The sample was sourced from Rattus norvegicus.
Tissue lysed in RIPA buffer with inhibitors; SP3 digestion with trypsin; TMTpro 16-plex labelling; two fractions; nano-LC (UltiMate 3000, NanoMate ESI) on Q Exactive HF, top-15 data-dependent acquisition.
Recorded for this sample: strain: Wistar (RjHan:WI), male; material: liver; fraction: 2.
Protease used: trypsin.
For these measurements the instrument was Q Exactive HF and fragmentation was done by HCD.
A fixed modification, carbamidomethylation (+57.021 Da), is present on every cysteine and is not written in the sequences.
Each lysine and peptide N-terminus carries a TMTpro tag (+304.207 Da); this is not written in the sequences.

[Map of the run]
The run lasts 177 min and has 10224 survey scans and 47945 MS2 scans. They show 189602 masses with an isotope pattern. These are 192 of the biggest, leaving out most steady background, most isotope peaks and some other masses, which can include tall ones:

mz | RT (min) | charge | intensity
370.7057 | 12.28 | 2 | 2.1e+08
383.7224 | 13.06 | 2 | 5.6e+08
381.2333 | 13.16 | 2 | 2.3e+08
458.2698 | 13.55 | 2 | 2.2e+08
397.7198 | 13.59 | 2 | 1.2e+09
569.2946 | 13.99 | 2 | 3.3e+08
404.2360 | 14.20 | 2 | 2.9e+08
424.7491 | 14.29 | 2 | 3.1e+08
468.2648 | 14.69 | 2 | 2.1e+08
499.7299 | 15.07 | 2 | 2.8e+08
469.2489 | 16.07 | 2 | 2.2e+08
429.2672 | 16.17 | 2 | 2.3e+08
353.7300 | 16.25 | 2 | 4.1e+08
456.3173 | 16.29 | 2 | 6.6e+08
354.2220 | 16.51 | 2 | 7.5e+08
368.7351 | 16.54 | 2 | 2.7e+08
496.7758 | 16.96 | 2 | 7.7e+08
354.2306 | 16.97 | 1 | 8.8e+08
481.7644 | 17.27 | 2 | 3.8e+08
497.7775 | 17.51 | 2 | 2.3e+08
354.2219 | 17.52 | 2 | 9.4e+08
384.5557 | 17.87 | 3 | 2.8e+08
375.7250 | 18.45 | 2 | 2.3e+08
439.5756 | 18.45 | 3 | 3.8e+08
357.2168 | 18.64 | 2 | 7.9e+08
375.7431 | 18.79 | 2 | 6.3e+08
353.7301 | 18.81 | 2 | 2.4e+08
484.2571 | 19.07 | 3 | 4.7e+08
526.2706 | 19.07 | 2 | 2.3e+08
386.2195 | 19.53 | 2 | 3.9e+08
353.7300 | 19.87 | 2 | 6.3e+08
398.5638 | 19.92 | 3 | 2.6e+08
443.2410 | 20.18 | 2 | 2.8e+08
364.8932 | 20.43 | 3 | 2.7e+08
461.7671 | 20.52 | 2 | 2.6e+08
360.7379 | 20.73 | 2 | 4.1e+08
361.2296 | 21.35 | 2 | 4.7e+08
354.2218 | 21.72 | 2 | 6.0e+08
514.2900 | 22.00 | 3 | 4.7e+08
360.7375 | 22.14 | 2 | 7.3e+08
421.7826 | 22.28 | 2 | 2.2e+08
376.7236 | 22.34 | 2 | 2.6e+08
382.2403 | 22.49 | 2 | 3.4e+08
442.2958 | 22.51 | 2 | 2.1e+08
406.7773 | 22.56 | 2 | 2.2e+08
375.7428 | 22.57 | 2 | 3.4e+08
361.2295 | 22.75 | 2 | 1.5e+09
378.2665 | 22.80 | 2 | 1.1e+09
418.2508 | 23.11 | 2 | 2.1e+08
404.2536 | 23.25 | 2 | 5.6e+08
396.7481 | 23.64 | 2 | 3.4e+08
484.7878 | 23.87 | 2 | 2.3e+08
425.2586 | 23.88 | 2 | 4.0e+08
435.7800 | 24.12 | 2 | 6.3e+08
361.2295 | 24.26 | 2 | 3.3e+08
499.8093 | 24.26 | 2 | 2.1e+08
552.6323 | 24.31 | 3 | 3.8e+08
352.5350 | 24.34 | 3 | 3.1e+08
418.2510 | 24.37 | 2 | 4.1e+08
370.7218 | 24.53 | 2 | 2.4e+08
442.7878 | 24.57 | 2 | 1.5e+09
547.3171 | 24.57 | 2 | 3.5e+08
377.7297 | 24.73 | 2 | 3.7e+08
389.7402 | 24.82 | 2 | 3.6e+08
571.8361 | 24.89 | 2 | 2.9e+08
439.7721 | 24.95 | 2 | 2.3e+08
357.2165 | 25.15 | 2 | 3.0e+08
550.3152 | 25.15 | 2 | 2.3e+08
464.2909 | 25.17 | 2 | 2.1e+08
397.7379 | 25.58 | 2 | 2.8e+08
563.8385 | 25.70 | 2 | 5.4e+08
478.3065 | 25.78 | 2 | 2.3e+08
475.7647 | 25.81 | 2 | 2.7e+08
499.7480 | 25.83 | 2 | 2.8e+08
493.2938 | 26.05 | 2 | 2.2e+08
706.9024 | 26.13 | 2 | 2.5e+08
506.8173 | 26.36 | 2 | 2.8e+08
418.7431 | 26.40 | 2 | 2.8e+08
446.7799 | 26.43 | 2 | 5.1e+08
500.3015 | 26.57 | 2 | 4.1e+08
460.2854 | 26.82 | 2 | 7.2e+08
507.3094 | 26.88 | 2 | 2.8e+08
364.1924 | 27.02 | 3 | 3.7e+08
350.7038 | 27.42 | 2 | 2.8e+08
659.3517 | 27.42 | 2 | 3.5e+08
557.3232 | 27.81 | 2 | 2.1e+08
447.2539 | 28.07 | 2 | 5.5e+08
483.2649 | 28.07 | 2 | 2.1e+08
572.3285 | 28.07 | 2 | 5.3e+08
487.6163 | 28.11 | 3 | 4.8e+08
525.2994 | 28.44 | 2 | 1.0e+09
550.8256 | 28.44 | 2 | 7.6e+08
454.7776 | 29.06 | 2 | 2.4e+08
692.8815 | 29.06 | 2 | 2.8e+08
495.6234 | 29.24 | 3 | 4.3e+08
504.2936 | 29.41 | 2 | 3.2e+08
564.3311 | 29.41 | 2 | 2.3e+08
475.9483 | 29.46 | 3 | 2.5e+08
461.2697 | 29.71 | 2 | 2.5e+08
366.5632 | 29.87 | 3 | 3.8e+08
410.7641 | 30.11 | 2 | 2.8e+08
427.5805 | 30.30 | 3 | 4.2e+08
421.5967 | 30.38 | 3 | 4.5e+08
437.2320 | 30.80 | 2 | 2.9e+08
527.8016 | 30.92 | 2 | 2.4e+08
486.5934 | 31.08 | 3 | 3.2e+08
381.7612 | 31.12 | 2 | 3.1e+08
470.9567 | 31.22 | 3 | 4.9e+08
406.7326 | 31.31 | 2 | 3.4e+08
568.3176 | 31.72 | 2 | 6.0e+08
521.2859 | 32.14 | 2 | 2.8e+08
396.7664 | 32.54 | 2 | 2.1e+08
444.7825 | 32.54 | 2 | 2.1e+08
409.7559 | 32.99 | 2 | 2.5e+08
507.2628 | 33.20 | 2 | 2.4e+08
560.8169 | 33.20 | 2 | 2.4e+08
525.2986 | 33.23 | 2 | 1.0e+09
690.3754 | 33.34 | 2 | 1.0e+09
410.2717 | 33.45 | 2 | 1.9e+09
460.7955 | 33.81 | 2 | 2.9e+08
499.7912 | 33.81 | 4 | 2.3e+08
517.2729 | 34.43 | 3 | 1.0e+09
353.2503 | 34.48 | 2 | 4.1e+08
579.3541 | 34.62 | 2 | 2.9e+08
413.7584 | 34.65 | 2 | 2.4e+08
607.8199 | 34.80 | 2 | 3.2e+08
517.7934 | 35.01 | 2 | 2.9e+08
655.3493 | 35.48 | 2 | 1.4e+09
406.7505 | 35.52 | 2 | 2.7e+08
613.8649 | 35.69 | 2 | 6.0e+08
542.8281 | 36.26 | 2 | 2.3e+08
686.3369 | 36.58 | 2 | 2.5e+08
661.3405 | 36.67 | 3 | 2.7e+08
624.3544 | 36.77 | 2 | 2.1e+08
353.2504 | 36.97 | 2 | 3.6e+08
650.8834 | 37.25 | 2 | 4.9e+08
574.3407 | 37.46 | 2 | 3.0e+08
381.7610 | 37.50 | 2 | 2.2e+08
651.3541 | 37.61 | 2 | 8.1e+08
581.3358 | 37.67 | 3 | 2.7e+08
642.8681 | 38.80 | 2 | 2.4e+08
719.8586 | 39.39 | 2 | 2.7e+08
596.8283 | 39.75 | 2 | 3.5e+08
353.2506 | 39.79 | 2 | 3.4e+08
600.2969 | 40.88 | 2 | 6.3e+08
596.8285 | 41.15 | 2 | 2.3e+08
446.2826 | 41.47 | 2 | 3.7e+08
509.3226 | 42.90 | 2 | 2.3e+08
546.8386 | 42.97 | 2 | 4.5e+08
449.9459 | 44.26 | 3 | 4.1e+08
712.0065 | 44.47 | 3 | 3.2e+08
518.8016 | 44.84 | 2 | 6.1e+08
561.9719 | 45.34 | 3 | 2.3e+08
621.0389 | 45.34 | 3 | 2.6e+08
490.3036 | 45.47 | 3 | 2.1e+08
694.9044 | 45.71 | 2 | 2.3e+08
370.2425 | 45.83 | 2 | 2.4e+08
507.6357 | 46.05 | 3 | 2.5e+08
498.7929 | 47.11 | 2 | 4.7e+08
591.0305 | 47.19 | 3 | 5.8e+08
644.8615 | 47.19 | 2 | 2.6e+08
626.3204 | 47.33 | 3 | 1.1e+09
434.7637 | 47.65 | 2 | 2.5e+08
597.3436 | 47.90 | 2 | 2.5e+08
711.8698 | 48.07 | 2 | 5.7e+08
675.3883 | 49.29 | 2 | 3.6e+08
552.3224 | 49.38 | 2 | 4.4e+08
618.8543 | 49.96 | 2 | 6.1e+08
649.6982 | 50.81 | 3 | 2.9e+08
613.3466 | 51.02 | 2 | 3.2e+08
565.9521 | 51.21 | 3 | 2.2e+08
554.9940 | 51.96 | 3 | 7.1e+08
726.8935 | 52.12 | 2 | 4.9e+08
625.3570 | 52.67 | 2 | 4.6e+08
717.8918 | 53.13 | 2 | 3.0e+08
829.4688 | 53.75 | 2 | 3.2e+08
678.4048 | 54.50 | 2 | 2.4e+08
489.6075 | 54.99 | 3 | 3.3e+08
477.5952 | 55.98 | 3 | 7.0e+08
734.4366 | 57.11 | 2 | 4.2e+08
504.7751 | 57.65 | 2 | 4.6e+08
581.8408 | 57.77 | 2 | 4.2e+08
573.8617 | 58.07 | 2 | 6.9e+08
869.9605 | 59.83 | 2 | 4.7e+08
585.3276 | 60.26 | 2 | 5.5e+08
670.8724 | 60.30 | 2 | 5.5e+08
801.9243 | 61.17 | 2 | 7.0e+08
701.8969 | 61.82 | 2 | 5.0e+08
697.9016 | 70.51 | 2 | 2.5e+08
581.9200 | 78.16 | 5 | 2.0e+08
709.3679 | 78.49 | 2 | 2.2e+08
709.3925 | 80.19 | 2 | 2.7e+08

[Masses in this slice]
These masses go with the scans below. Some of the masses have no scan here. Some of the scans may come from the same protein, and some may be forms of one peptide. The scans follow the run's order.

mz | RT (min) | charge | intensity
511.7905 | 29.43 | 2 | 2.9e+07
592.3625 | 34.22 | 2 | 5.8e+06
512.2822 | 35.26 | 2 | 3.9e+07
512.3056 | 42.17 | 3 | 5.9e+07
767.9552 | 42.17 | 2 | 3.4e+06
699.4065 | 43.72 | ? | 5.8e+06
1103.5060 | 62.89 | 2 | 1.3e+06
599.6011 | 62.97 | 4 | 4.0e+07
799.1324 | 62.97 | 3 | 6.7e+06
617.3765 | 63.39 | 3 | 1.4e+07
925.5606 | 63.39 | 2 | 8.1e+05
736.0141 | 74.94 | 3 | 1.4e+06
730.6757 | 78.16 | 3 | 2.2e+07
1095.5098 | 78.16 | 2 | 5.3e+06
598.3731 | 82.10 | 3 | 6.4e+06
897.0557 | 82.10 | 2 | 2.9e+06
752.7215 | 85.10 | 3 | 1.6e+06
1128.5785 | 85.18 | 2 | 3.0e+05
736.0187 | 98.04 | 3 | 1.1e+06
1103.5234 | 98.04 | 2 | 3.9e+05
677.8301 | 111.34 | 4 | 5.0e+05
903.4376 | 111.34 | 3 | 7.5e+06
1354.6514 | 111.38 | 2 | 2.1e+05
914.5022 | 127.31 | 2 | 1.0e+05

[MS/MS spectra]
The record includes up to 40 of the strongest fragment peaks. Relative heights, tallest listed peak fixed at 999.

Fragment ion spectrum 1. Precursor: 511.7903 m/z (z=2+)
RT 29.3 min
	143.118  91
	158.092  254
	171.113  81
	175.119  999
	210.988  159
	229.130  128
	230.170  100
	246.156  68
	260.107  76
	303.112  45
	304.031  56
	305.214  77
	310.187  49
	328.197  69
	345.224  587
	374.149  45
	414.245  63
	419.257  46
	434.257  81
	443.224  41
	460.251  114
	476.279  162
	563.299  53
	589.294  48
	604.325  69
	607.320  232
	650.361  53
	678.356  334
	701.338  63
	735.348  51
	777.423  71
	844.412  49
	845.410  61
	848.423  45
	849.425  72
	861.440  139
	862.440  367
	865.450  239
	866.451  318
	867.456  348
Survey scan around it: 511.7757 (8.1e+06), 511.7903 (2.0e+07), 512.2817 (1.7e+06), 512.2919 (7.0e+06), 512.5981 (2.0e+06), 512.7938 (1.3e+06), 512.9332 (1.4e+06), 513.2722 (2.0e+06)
Peptide: NGMAVAR
Chance of being right: 99%
From: Cystathionine gamma-lyase (Cth, P18757)
Ions assigned: 175.119 y_1 +R | 246.156 y_2 +A | 345.224 y_3 +V | 604.325 y_6 +GMA | 419.257 b_1 +N | 476.279 b_2 +G | 607.320 b_3 +M | 678.356 b_4 +A | 777.423 b_5 +V | 158.092 y_1-NH3 | 229.130 y_2-NH3 | 328.197 y_3-NH3 | 650.361 a_4 | 143.118 internal AV-CO | 171.113 internal AV | 260.107 internal GMA | 305.214 intact tag

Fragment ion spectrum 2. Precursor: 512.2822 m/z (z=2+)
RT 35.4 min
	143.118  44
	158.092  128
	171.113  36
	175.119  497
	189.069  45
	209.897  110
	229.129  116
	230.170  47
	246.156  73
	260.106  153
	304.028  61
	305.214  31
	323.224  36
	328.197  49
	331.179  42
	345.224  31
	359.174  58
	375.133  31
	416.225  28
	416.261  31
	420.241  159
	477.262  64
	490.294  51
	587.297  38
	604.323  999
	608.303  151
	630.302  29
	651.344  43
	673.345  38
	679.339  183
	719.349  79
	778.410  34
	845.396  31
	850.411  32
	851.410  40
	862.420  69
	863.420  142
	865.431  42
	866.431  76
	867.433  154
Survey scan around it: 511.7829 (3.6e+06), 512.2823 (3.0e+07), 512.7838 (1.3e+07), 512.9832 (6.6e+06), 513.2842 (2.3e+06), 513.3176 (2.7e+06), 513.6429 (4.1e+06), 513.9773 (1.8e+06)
Against scan 1, this peptide measures about 0.98 Da heavier. Recurring here: scan 1's y_1, y_2, y_3 and y_6. Shifted by that mass: scan 1's b_1 to 420.241, b_2 to 477.262, b_3 to 608.303, b_4 to 679.339, b_5 to 778.410.
Peptide: N[Deamidated]GMAVAR
Chance of being right: 99%
From: Cystathionine gamma-lyase (Cth, P18757)
Ions assigned: 175.119 y_1 +R | 246.156 y_2 +A | 345.224 y_3 +V | 416.261 y_4 +A | 604.323 y_6 +GM | 420.241 b_1 +N[Deamidated] | 477.262 b_2 +G | 608.303 b_3 +M | 679.339 b_4 +A | 778.410 b_5 +V | 158.092 y_1-NH3 | 229.129 y_2-NH3 | 328.197 y_3-NH3 | 587.297 y_6-NH3 | 651.344 a_4 | 143.118 internal AV-CO | 171.113 internal AV | 189.069 internal GM | 260.106 internal GMA | 359.174 internal GMAV | 305.214 intact tag

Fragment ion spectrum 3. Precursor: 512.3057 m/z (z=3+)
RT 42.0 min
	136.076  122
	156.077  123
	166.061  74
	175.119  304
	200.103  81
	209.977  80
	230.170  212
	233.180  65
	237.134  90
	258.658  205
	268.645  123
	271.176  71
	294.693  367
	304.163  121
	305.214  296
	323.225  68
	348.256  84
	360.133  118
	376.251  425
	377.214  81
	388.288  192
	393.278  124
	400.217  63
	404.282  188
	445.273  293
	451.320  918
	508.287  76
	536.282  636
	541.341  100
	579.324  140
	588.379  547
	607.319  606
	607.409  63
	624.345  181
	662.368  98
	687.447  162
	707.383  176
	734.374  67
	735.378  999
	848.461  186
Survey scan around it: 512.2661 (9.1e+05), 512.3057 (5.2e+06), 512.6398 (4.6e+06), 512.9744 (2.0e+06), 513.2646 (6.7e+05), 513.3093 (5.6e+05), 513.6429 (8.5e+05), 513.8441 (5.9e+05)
Peptide: ACAQIVHK
Chance of being right: 99%
From: Cystathionine gamma-lyase (Cth, P18757)
Ions assigned: 451.320 y_1 +K | 588.379 y_2 +H | 294.693 y_2++ | 687.447 y_3 +V | 376.251 b_1 +A | 536.282 b_2 +C | 607.319 b_3 +A | 735.378 b_4 +Q | 848.461 b_5 +I | 348.256 a_1 | 508.287 a_2 | 579.324 a_3 | 707.383 a_4 | 200.103 internal AQ | 237.134 internal VH | 360.133 internal CAQ | 305.214 intact tag

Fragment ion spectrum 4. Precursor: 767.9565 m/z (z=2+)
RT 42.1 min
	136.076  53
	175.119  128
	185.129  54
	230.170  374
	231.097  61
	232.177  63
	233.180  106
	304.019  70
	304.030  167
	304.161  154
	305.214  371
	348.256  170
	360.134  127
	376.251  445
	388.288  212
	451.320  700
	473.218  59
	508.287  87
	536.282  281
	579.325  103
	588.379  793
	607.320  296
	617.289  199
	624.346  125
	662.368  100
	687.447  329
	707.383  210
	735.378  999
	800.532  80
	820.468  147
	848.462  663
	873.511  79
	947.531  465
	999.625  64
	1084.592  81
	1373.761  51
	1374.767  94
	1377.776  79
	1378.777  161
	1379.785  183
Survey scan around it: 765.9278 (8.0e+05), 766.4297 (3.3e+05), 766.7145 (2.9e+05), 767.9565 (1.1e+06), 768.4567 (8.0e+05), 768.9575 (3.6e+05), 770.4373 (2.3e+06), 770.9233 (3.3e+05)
Same neutral mass as scan 3, in a different charge state and at about the same time. Shared peaks include scan 3's b_1, b_2, b_3, b_4, b_5, y_1, y_2 and y_3.
Peptide: ACAQIVHK
Chance of being right: 99%
From: Cystathionine gamma-lyase (Cth, P18757)
Ions assigned: 451.320 y_1 +K | 588.379 y_2 +H | 687.447 y_3 +V | 800.532 y_4 +I | 999.625 y_6 +AQ | 376.251 b_1 +A | 536.282 b_2 +C | 607.320 b_3 +A | 735.378 b_4 +Q | 848.462 b_5 +I | 947.531 b_6 +V | 1084.592 b_7 +H | 348.256 a_1 | 508.287 a_2 | 579.325 a_3 | 707.383 a_4 | 820.468 a_5 | 360.134 internal CAQ | 473.218 internal CAQI | 305.214 intact tag

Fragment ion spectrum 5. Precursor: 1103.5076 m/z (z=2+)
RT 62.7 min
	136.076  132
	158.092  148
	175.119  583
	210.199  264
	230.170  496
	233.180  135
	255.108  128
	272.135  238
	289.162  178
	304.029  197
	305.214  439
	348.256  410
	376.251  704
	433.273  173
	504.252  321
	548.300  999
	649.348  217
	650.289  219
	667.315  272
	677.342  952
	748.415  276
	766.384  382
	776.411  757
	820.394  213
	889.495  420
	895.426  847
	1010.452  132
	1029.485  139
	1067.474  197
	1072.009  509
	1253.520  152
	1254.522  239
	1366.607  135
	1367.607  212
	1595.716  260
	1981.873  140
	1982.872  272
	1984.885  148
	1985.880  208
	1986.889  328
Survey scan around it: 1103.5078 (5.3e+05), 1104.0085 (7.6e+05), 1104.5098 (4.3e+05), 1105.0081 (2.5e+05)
Peptide: AGDEVICM[Oxidation]DEVYGGTNR
Chance of being right: 99%
From: Cystathionine gamma-lyase (Cth, P18757)
Ions assigned: 175.119 y_1 +R | 289.162 y_2 +N | 504.252 y_5 +GGT | 667.315 y_6 +Y | 766.384 y_7 +V | 895.426 y_8 +E | 1010.452 y_9 +D | 376.251 b_1 +A | 433.273 b_2 +G | 548.300 b_3 +D | 677.342 b_4 +E | 776.411 b_5 +V | 889.495 b_6 +I | 158.092 y_1-NH3 | 272.135 y_2-NH3 | 650.289 y_6-NH3 | 1253.520 y_11-CH4SO | 1366.607 y_12-CH4SO | 348.256 a_1 | 649.348 a_4 | 748.415 a_5 | 136.076 imm Y | 305.214 intact tag | 1367.607 y_12-CH4SO isotope

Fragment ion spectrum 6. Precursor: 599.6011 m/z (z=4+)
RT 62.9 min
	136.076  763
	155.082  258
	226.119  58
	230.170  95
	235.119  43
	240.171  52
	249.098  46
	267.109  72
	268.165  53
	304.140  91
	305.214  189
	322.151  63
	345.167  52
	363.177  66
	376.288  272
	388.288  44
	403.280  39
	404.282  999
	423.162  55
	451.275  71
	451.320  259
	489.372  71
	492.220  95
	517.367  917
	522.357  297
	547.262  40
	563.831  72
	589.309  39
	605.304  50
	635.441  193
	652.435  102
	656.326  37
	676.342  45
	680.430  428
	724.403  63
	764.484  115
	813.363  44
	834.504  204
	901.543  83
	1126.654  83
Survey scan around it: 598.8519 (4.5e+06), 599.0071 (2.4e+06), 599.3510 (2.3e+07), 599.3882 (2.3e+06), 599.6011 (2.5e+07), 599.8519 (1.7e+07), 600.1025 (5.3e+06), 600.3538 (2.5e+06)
Peptide: VIYPGLPSHPQHELAK as its M+1 isotope
Chance of being right: 99%
From: Cystathionine gamma-lyase (Cth, P18757)
Ions assigned: 451.320 y_1 +K | 522.357 y_2 +A | 635.441 y_3 +L | 764.484 y_4 +E | 901.543 y_5 +H | 451.275 y_5++ | 1126.654 y_7 +PQ | 563.831 y_7++ | 724.403 y_10++ +PSH | 404.282 b_1 +V | 517.367 b_2 +I | 680.430 b_3 +Y | 834.504 b_5 +PG | 376.288 a_1 | 489.372 a_2 | 652.435 a_3 | 155.082 internal PG | 226.119 internal PQ | 235.119 internal HP | 249.098 internal HE-H2O | 267.109 internal HE | 268.165 internal PGL | 304.140 internal PSH-H2O | 322.151 internal PSH | 363.177 internal HPQ | 492.220 internal PQHE | 547.262 internal PSHPQ | 589.309 internal PGLPSH | 605.304 internal PQHEL | 676.342 internal PQHELA | 136.076 imm Y | 305.214 intact tag

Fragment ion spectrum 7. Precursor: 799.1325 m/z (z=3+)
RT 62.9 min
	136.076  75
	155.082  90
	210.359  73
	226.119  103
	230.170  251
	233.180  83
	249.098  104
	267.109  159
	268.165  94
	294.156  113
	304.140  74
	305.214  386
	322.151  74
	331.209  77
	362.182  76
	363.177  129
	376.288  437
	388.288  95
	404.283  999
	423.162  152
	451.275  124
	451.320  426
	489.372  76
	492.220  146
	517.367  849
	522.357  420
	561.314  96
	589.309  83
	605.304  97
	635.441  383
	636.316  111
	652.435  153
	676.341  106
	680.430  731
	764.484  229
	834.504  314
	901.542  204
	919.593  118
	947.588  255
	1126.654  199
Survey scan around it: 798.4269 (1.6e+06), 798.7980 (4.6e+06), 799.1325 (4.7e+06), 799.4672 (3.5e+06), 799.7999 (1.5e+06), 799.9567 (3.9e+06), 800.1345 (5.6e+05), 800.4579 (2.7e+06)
Peptide: VIYPGLPSHPQHELAK as its M+1 isotope
Chance of being right: 99%
From: Cystathionine gamma-lyase (Cth, P18757)
Ions assigned: 451.320 y_1 +K | 522.357 y_2 +A | 635.441 y_3 +L | 764.484 y_4 +E | 901.542 y_5 +H | 451.275 y_5++ | 1126.654 y_7 +PQ | 404.283 b_1 +V | 517.367 b_2 +I | 680.430 b_3 +Y | 834.504 b_5 +PG | 947.588 b_6 +L | 376.288 a_1 | 489.372 a_2 | 652.435 a_3 | 919.593 a_6 | 155.082 internal PG | 226.119 internal PQ | 249.098 internal HE-H2O | 267.109 internal HE | 268.165 internal PGL | 304.140 internal PSH-H2O | 322.151 internal PSH | 363.177 internal HPQ | 492.220 internal PQHE | 589.309 internal PGLPSH | 605.304 internal PQHEL | 676.341 internal PQHELA | 136.076 imm Y | 305.214 intact tag

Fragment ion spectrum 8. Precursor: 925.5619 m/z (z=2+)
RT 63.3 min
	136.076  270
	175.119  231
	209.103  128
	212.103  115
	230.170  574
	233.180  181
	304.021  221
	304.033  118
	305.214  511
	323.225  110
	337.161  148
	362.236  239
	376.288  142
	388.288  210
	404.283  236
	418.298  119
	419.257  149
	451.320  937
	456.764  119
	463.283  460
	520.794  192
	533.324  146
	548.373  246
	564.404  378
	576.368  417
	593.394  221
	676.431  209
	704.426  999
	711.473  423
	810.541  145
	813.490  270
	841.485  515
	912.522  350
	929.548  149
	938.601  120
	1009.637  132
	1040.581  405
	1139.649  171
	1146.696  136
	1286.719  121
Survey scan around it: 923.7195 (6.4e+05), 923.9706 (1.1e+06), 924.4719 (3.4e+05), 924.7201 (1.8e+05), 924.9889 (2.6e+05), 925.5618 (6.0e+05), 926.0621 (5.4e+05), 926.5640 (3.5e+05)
Peptide: GTLQHAQVFLK
Chance of being right: 99%
From: Cystathionine gamma-lyase (Cth, P18757)
Ions assigned: 451.320 y_1 +K | 564.404 y_2 +L | 711.473 y_3 +F | 810.541 y_4 +V | 938.601 y_5 +Q | 1009.637 y_6 +A | 1146.696 y_7 +H | 362.236 b_1 +G | 463.283 b_2 +T | 576.368 b_3 +L | 704.426 b_4 +Q | 841.485 b_5 +H | 912.522 b_6 +A | 456.764 b_6++ | 1040.581 b_7 +Q | 520.794 b_7++ | 1139.649 b_8 +V | 1286.719 b_9 +F | 548.373 a_3 | 676.431 a_4 | 813.490 a_5 | 209.103 internal HA | 337.161 internal QHA | 305.214 intact tag

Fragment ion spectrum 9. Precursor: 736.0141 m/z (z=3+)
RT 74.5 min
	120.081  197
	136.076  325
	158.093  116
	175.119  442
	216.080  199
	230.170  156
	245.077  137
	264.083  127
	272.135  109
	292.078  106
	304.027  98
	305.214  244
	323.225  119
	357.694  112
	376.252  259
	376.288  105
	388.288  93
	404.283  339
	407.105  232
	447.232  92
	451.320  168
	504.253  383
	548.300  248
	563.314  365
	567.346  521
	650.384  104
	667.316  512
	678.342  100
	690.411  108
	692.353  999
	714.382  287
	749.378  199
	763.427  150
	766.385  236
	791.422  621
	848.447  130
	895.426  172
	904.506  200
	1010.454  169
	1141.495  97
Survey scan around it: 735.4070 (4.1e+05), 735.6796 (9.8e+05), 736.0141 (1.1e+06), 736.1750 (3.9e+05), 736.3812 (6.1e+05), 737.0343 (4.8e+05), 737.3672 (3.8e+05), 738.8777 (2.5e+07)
The same neutral mass as scan 5, at another charge, but 12 min later. Recurring here: scan 5's b_1, b_3, y_1, y_5, y_6, y_7, y_8 and y_9.
Peptide: AGDEVICM[Oxidation]DEVYGGTNR
Chance of being right: 90%
From: Cystathionine gamma-lyase (Cth, P18757)
Ions assigned: 175.119 y_1 +R | 447.232 y_4 +GTN | 504.253 y_5 +G | 667.316 y_6 +Y | 766.385 y_7 +V | 895.426 y_8 +E | 1010.454 y_9 +D | 376.252 b_1 +A | 548.300 b_3 +GD | 158.093 y_1-NH3 | 272.135 y_2-NH3 | 136.076 imm Y | 305.214 intact tag

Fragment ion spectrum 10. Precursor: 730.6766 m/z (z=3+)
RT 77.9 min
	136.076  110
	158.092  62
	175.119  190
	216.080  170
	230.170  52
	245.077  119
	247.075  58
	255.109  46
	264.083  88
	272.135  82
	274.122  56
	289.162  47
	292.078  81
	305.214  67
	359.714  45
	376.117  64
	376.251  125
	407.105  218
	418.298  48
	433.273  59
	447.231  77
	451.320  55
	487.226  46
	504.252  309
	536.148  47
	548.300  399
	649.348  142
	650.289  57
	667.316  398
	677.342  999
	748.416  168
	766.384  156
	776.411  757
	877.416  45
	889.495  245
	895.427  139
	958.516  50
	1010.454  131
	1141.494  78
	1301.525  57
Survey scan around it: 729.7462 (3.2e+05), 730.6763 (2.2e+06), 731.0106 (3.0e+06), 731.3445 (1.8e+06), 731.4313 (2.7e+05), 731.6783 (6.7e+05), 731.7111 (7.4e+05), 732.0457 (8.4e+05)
Against scan 5, this peptide measures about 15.99 Da lighter. The peaks in common include that scan's b_6, y_1, y_2, y_5, y_6, y_7, y_8 and y_9.
Peptide: AGDEVICMDEVYGGTNR
Chance of being right: 99%
From: Cystathionine gamma-lyase (Cth, P18757)
Ions assigned: 175.119 y_1 +R | 289.162 y_2 +N | 447.231 y_4 +GT | 504.252 y_5 +G | 667.316 y_6 +Y | 766.384 y_7 +V | 895.427 y_8 +E | 1010.454 y_9 +D | 1141.494 y_10 +M | 1301.525 y_11 +C | 376.251 b_1 +A | 433.273 b_2 +G | 548.300 b_3 +D | 677.342 b_4 +E | 776.411 b_5 +V | 889.495 b_6 +I | 158.092 y_1-NH3 | 272.135 y_2-NH3 | 487.226 y_5-NH3 | 650.289 y_6-NH3 | 877.416 y_8-H2O | 649.348 a_4 | 748.416 a_5 | 245.077 internal DE | 247.075 internal MD | 264.083 internal CM-CO | 274.122 internal IC | 292.078 internal CM | 376.117 internal MDE | 407.105 internal CMD | 536.148 internal CMDE | 136.076 imm Y | 305.214 intact tag

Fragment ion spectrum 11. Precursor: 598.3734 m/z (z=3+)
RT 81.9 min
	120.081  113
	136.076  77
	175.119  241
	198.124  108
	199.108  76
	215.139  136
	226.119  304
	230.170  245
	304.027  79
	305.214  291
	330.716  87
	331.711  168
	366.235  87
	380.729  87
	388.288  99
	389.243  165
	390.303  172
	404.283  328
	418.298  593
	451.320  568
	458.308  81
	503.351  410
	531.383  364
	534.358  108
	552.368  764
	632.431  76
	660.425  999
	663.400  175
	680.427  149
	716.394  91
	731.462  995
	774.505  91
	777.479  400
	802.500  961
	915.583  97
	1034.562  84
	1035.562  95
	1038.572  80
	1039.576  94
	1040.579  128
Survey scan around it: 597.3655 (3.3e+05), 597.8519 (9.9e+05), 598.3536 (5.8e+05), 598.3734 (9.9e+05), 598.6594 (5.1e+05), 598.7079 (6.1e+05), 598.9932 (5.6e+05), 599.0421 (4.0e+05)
Peptide: LLEAAITPQTK
Chance of being right: 99%
From: Cystathionine gamma-lyase (Cth, P18757)
Ions assigned: 451.320 y_1 +K | 552.368 y_2 +T | 680.427 y_3 +Q | 777.479 y_4 +P | 389.243 y_4++ | 418.298 b_1 +L | 531.383 b_2 +L | 660.425 b_3 +E | 731.462 b_4 +A | 802.500 b_5 +A | 915.583 b_6 +I | 534.358 y_2-H2O | 663.400 y_3-NH3 | 331.711 y_3-H2O++ | 380.729 y_4-NH3++ | 390.303 a_1 | 632.431 a_3 | 774.505 a_5 | 198.124 internal PQ-CO | 199.108 internal TP | 215.139 internal IT | 226.119 internal PQ | 305.214 intact tag

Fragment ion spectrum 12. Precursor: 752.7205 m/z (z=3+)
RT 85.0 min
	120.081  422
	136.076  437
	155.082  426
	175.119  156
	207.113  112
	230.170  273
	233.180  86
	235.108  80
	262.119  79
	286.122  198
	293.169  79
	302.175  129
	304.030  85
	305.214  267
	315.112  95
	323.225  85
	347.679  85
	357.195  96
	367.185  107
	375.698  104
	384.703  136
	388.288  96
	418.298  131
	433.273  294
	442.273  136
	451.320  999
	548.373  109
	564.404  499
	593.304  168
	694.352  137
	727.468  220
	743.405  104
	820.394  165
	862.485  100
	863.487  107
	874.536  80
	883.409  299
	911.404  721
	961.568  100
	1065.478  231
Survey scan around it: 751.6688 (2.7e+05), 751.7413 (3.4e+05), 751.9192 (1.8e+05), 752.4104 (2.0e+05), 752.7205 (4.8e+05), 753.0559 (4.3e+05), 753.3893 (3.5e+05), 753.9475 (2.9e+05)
Peptide: QCTGCPGMVSFYIK
Chance of being right: 99%
From: Cystathionine gamma-lyase (Cth, P18757)
Ions assigned: 451.320 y_1 +K | 564.404 y_2 +I | 727.468 y_3 +Y | 874.536 y_4 +F | 961.568 y_5 +S | 433.273 b_1 +Q | 593.304 b_2 +C | 694.352 b_3 +T | 911.404 b_5 +GC | 1065.478 b_7 +PG | 883.409 a_5 | 155.082 internal PG | 207.113 internal SF-CO | 235.108 internal SF | 286.122 internal PGM | 315.112 internal GCP | 120.081 imm F | 136.076 imm Y | 305.214 intact tag

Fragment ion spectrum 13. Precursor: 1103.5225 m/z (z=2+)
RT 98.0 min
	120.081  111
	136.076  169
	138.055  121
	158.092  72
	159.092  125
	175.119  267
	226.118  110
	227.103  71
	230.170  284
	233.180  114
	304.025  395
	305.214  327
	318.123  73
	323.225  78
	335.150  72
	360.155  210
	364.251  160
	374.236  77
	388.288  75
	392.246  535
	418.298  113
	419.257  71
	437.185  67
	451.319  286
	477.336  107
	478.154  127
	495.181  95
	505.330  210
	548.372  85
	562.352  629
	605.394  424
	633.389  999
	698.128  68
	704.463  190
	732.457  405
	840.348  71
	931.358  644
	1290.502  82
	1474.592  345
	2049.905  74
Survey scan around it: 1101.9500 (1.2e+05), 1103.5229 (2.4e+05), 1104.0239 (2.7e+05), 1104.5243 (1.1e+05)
Peptide: SLGAVPSPFDCYLCCR
Chance of being right: 99%
From: Cystathionine gamma-lyase (Cth, P18757)
Ions assigned: 175.119 y_1 +R | 335.150 y_2 +C | 495.181 y_3 +C | 931.358 y_6 +CYL | 1290.502 y_9 +PFD | 1474.592 y_11 +PS | 392.246 b_1 +S | 505.330 b_2 +L | 562.352 b_3 +G | 633.389 b_4 +A | 732.457 b_5 +V | 158.092 y_1-NH3 | 318.123 y_2-NH3 | 478.154 y_3-NH3 | 364.251 a_1 | 477.336 a_2 | 605.394 a_4 | 704.463 a_5 | 360.155 internal PFD | 437.185 internal CYL | 120.081 imm F | 136.076 imm Y | 305.214 intact tag

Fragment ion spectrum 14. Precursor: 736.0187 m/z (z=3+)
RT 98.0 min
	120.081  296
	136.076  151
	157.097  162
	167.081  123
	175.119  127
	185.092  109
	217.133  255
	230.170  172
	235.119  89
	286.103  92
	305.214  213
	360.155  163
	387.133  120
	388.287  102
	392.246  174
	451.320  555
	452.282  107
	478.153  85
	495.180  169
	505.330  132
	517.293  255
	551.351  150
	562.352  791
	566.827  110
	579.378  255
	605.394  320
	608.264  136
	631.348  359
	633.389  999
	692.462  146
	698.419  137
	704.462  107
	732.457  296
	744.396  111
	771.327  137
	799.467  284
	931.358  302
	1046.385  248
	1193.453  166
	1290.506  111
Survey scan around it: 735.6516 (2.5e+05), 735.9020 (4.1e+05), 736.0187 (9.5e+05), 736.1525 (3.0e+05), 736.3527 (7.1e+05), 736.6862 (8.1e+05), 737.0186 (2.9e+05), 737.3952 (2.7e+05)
Same neutral mass as scan 13, at another charge and at about the same time. Shared peaks include that scan's b_2, b_3, b_4, b_5, y_1, y_3, y_6 and y_9.
Peptide: SLGAVPSPFDCYLCCR
Chance of being right: 99%
From: Cystathionine gamma-lyase (Cth, P18757)
Ions assigned: 175.119 y_1 +R | 495.180 y_3 +CC | 608.264 y_4 +L | 771.327 y_5 +Y | 931.358 y_6 +C | 1046.385 y_7 +D | 1193.453 y_8 +F | 1290.506 y_9 +P | 392.246 b_1 +S | 505.330 b_2 +L | 562.352 b_3 +G | 633.389 b_4 +A | 732.457 b_5 +V | 478.153 y_3-NH3 | 605.394 a_4 | 704.462 a_5 | 157.097 internal PS-CO | 167.081 internal PS-H2O | 185.092 internal PS | 360.155 internal PFD | 120.081 imm F | 136.076 imm Y | 305.214 intact tag

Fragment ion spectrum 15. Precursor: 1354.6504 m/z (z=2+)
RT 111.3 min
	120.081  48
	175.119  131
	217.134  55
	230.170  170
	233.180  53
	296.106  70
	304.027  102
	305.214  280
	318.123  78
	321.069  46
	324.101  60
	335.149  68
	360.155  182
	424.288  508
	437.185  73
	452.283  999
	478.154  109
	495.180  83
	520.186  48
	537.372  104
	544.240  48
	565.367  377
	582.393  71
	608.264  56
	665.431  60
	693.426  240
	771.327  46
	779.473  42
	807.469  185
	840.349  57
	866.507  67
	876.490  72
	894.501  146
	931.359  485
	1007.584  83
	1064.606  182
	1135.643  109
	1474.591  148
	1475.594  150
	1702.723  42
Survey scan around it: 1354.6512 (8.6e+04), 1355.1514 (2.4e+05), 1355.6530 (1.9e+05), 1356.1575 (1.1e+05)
Relative to scan 14, this peptide measures about 502.25 Da heavier. Shared peaks include that scan's y_1, y_3, y_4, y_5 and y_6. Moved by the same mass: that scan's b_1 to 894.501 (b_5 here), b_2 to 1007.584 (b_6 here), b_3 to 1064.606 (b_7 here), b_4 to 1135.643 (b_8 here).
Peptide: FLQNSLGAVPSPFDCYLCCR
Chance of being right: 99%
From: Cystathionine gamma-lyase (Cth, P18757)
Ions assigned: 175.119 y_1 +R | 335.149 y_2 +C | 495.180 y_3 +C | 608.264 y_4 +L | 771.327 y_5 +Y | 931.359 y_6 +C | 1474.591 y_11 | 452.283 b_1 +F | 565.367 b_2 +L | 693.426 b_3 +Q | 807.469 b_4 +N | 894.501 b_5 +S | 1007.584 b_6 +L | 1064.606 b_7 +G | 1135.643 b_8 +A | 318.123 y_2-NH3 | 478.154 y_3-NH3 | 876.490 b_5-H2O | 424.288 a_1 | 537.372 a_2 | 665.431 a_3 | 779.473 a_4 | 866.507 a_5 | 296.106 internal CY-CO | 321.069 internal CC | 324.101 internal CY | 360.155 internal PFD | 437.185 internal CYL | 520.186 internal PFDC | 544.240 internal PSPFD | 120.081 imm F | 305.214 intact tag | 1475.594 y_11 isotope

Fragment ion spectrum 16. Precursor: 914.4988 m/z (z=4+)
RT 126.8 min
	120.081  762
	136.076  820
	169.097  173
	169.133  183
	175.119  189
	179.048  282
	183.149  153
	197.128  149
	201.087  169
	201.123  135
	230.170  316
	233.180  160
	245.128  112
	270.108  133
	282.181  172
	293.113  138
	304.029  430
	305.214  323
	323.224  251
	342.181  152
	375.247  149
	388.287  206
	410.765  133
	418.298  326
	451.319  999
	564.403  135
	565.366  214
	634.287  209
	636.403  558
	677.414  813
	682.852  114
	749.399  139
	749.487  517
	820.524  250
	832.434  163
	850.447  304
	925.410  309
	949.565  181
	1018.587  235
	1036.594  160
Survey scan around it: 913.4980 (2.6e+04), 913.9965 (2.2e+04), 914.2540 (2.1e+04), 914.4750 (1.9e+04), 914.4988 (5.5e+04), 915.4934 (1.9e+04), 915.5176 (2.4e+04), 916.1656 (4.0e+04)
Peptide: LFALAESLGGYESLAELPAIMTHASVPEK as its M+2 isotope
Chance of being right: 90%
From: Cystathionine gamma-lyase (Cth, P18757)
Ions assigned: 451.319 y_1 +K | 677.414 y_3 +PE | 418.298 b_1 +L | 565.366 b_2 +F | 636.403 b_3 +A | 749.487 b_4 +L | 820.524 b_5 +A | 949.565 b_6 +E | 1036.594 b_7 +S | 1018.587 b_7-H2O | 169.097 internal PA | 169.133 internal VP-CO | 197.128 internal VP | 201.087 internal AE | 201.123 internal SL | 282.181 internal LPA | 293.113 internal YE | 120.081 imm F | 136.076 imm Y | 305.214 intact tag

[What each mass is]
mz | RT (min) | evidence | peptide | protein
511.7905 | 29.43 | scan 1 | NGMAVAR | Cth
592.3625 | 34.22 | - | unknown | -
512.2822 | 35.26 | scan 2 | N[Deamidated]GMAVAR | Cth
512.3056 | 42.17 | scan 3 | ACAQIVHK | Cth
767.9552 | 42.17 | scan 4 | ACAQIVHK | Cth
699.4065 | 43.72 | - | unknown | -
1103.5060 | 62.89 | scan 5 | AGDEVICM[Oxidation]DEVYGGTNR | Cth
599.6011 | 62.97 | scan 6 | VIYPGLPSHPQHELAK as its M+1 isotope | Cth
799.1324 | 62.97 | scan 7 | VIYPGLPSHPQHELAK as its M+1 isotope | Cth
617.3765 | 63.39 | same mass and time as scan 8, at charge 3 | GTLQHAQVFLK | Cth
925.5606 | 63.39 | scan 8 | GTLQHAQVFLK | Cth
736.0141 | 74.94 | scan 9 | AGDEVICM[Oxidation]DEVYGGTNR | Cth
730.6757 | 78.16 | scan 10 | AGDEVICMDEVYGGTNR | Cth
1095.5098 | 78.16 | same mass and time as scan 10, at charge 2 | AGDEVICMDEVYGGTNR | Cth
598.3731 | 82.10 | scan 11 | LLEAAITPQTK | Cth
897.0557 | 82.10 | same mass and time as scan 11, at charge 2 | LLEAAITPQTK | Cth
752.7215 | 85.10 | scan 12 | QCTGCPGMVSFYIK | Cth
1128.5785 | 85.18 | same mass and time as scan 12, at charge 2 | QCTGCPGMVSFYIK | Cth
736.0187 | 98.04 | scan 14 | SLGAVPSPFDCYLCCR | Cth
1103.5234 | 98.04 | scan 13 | SLGAVPSPFDCYLCCR | Cth
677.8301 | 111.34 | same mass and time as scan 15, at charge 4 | FLQNSLGAVPSPFDCYLCCR | Cth
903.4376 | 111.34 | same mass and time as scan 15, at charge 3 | FLQNSLGAVPSPFDCYLCCR | Cth
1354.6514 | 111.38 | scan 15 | FLQNSLGAVPSPFDCYLCCR | Cth
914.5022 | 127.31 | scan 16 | LFALAESLGGYESLAELPAIMTHASVPEK as its M+2 isotope | Cth

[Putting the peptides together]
- Scans 1, 2, 3, 4, 5, 6, 7, 8, 9, 10, 11, 12, 13, 14, 15 and 16: 10 peptides of Cystathionine gamma-lyase (Cth, P18757). These scans cover residues 102-118, 141-151, 170-177, 237-256, 271-277, 288-303, 305-329 and 333-361 of its 398 residues.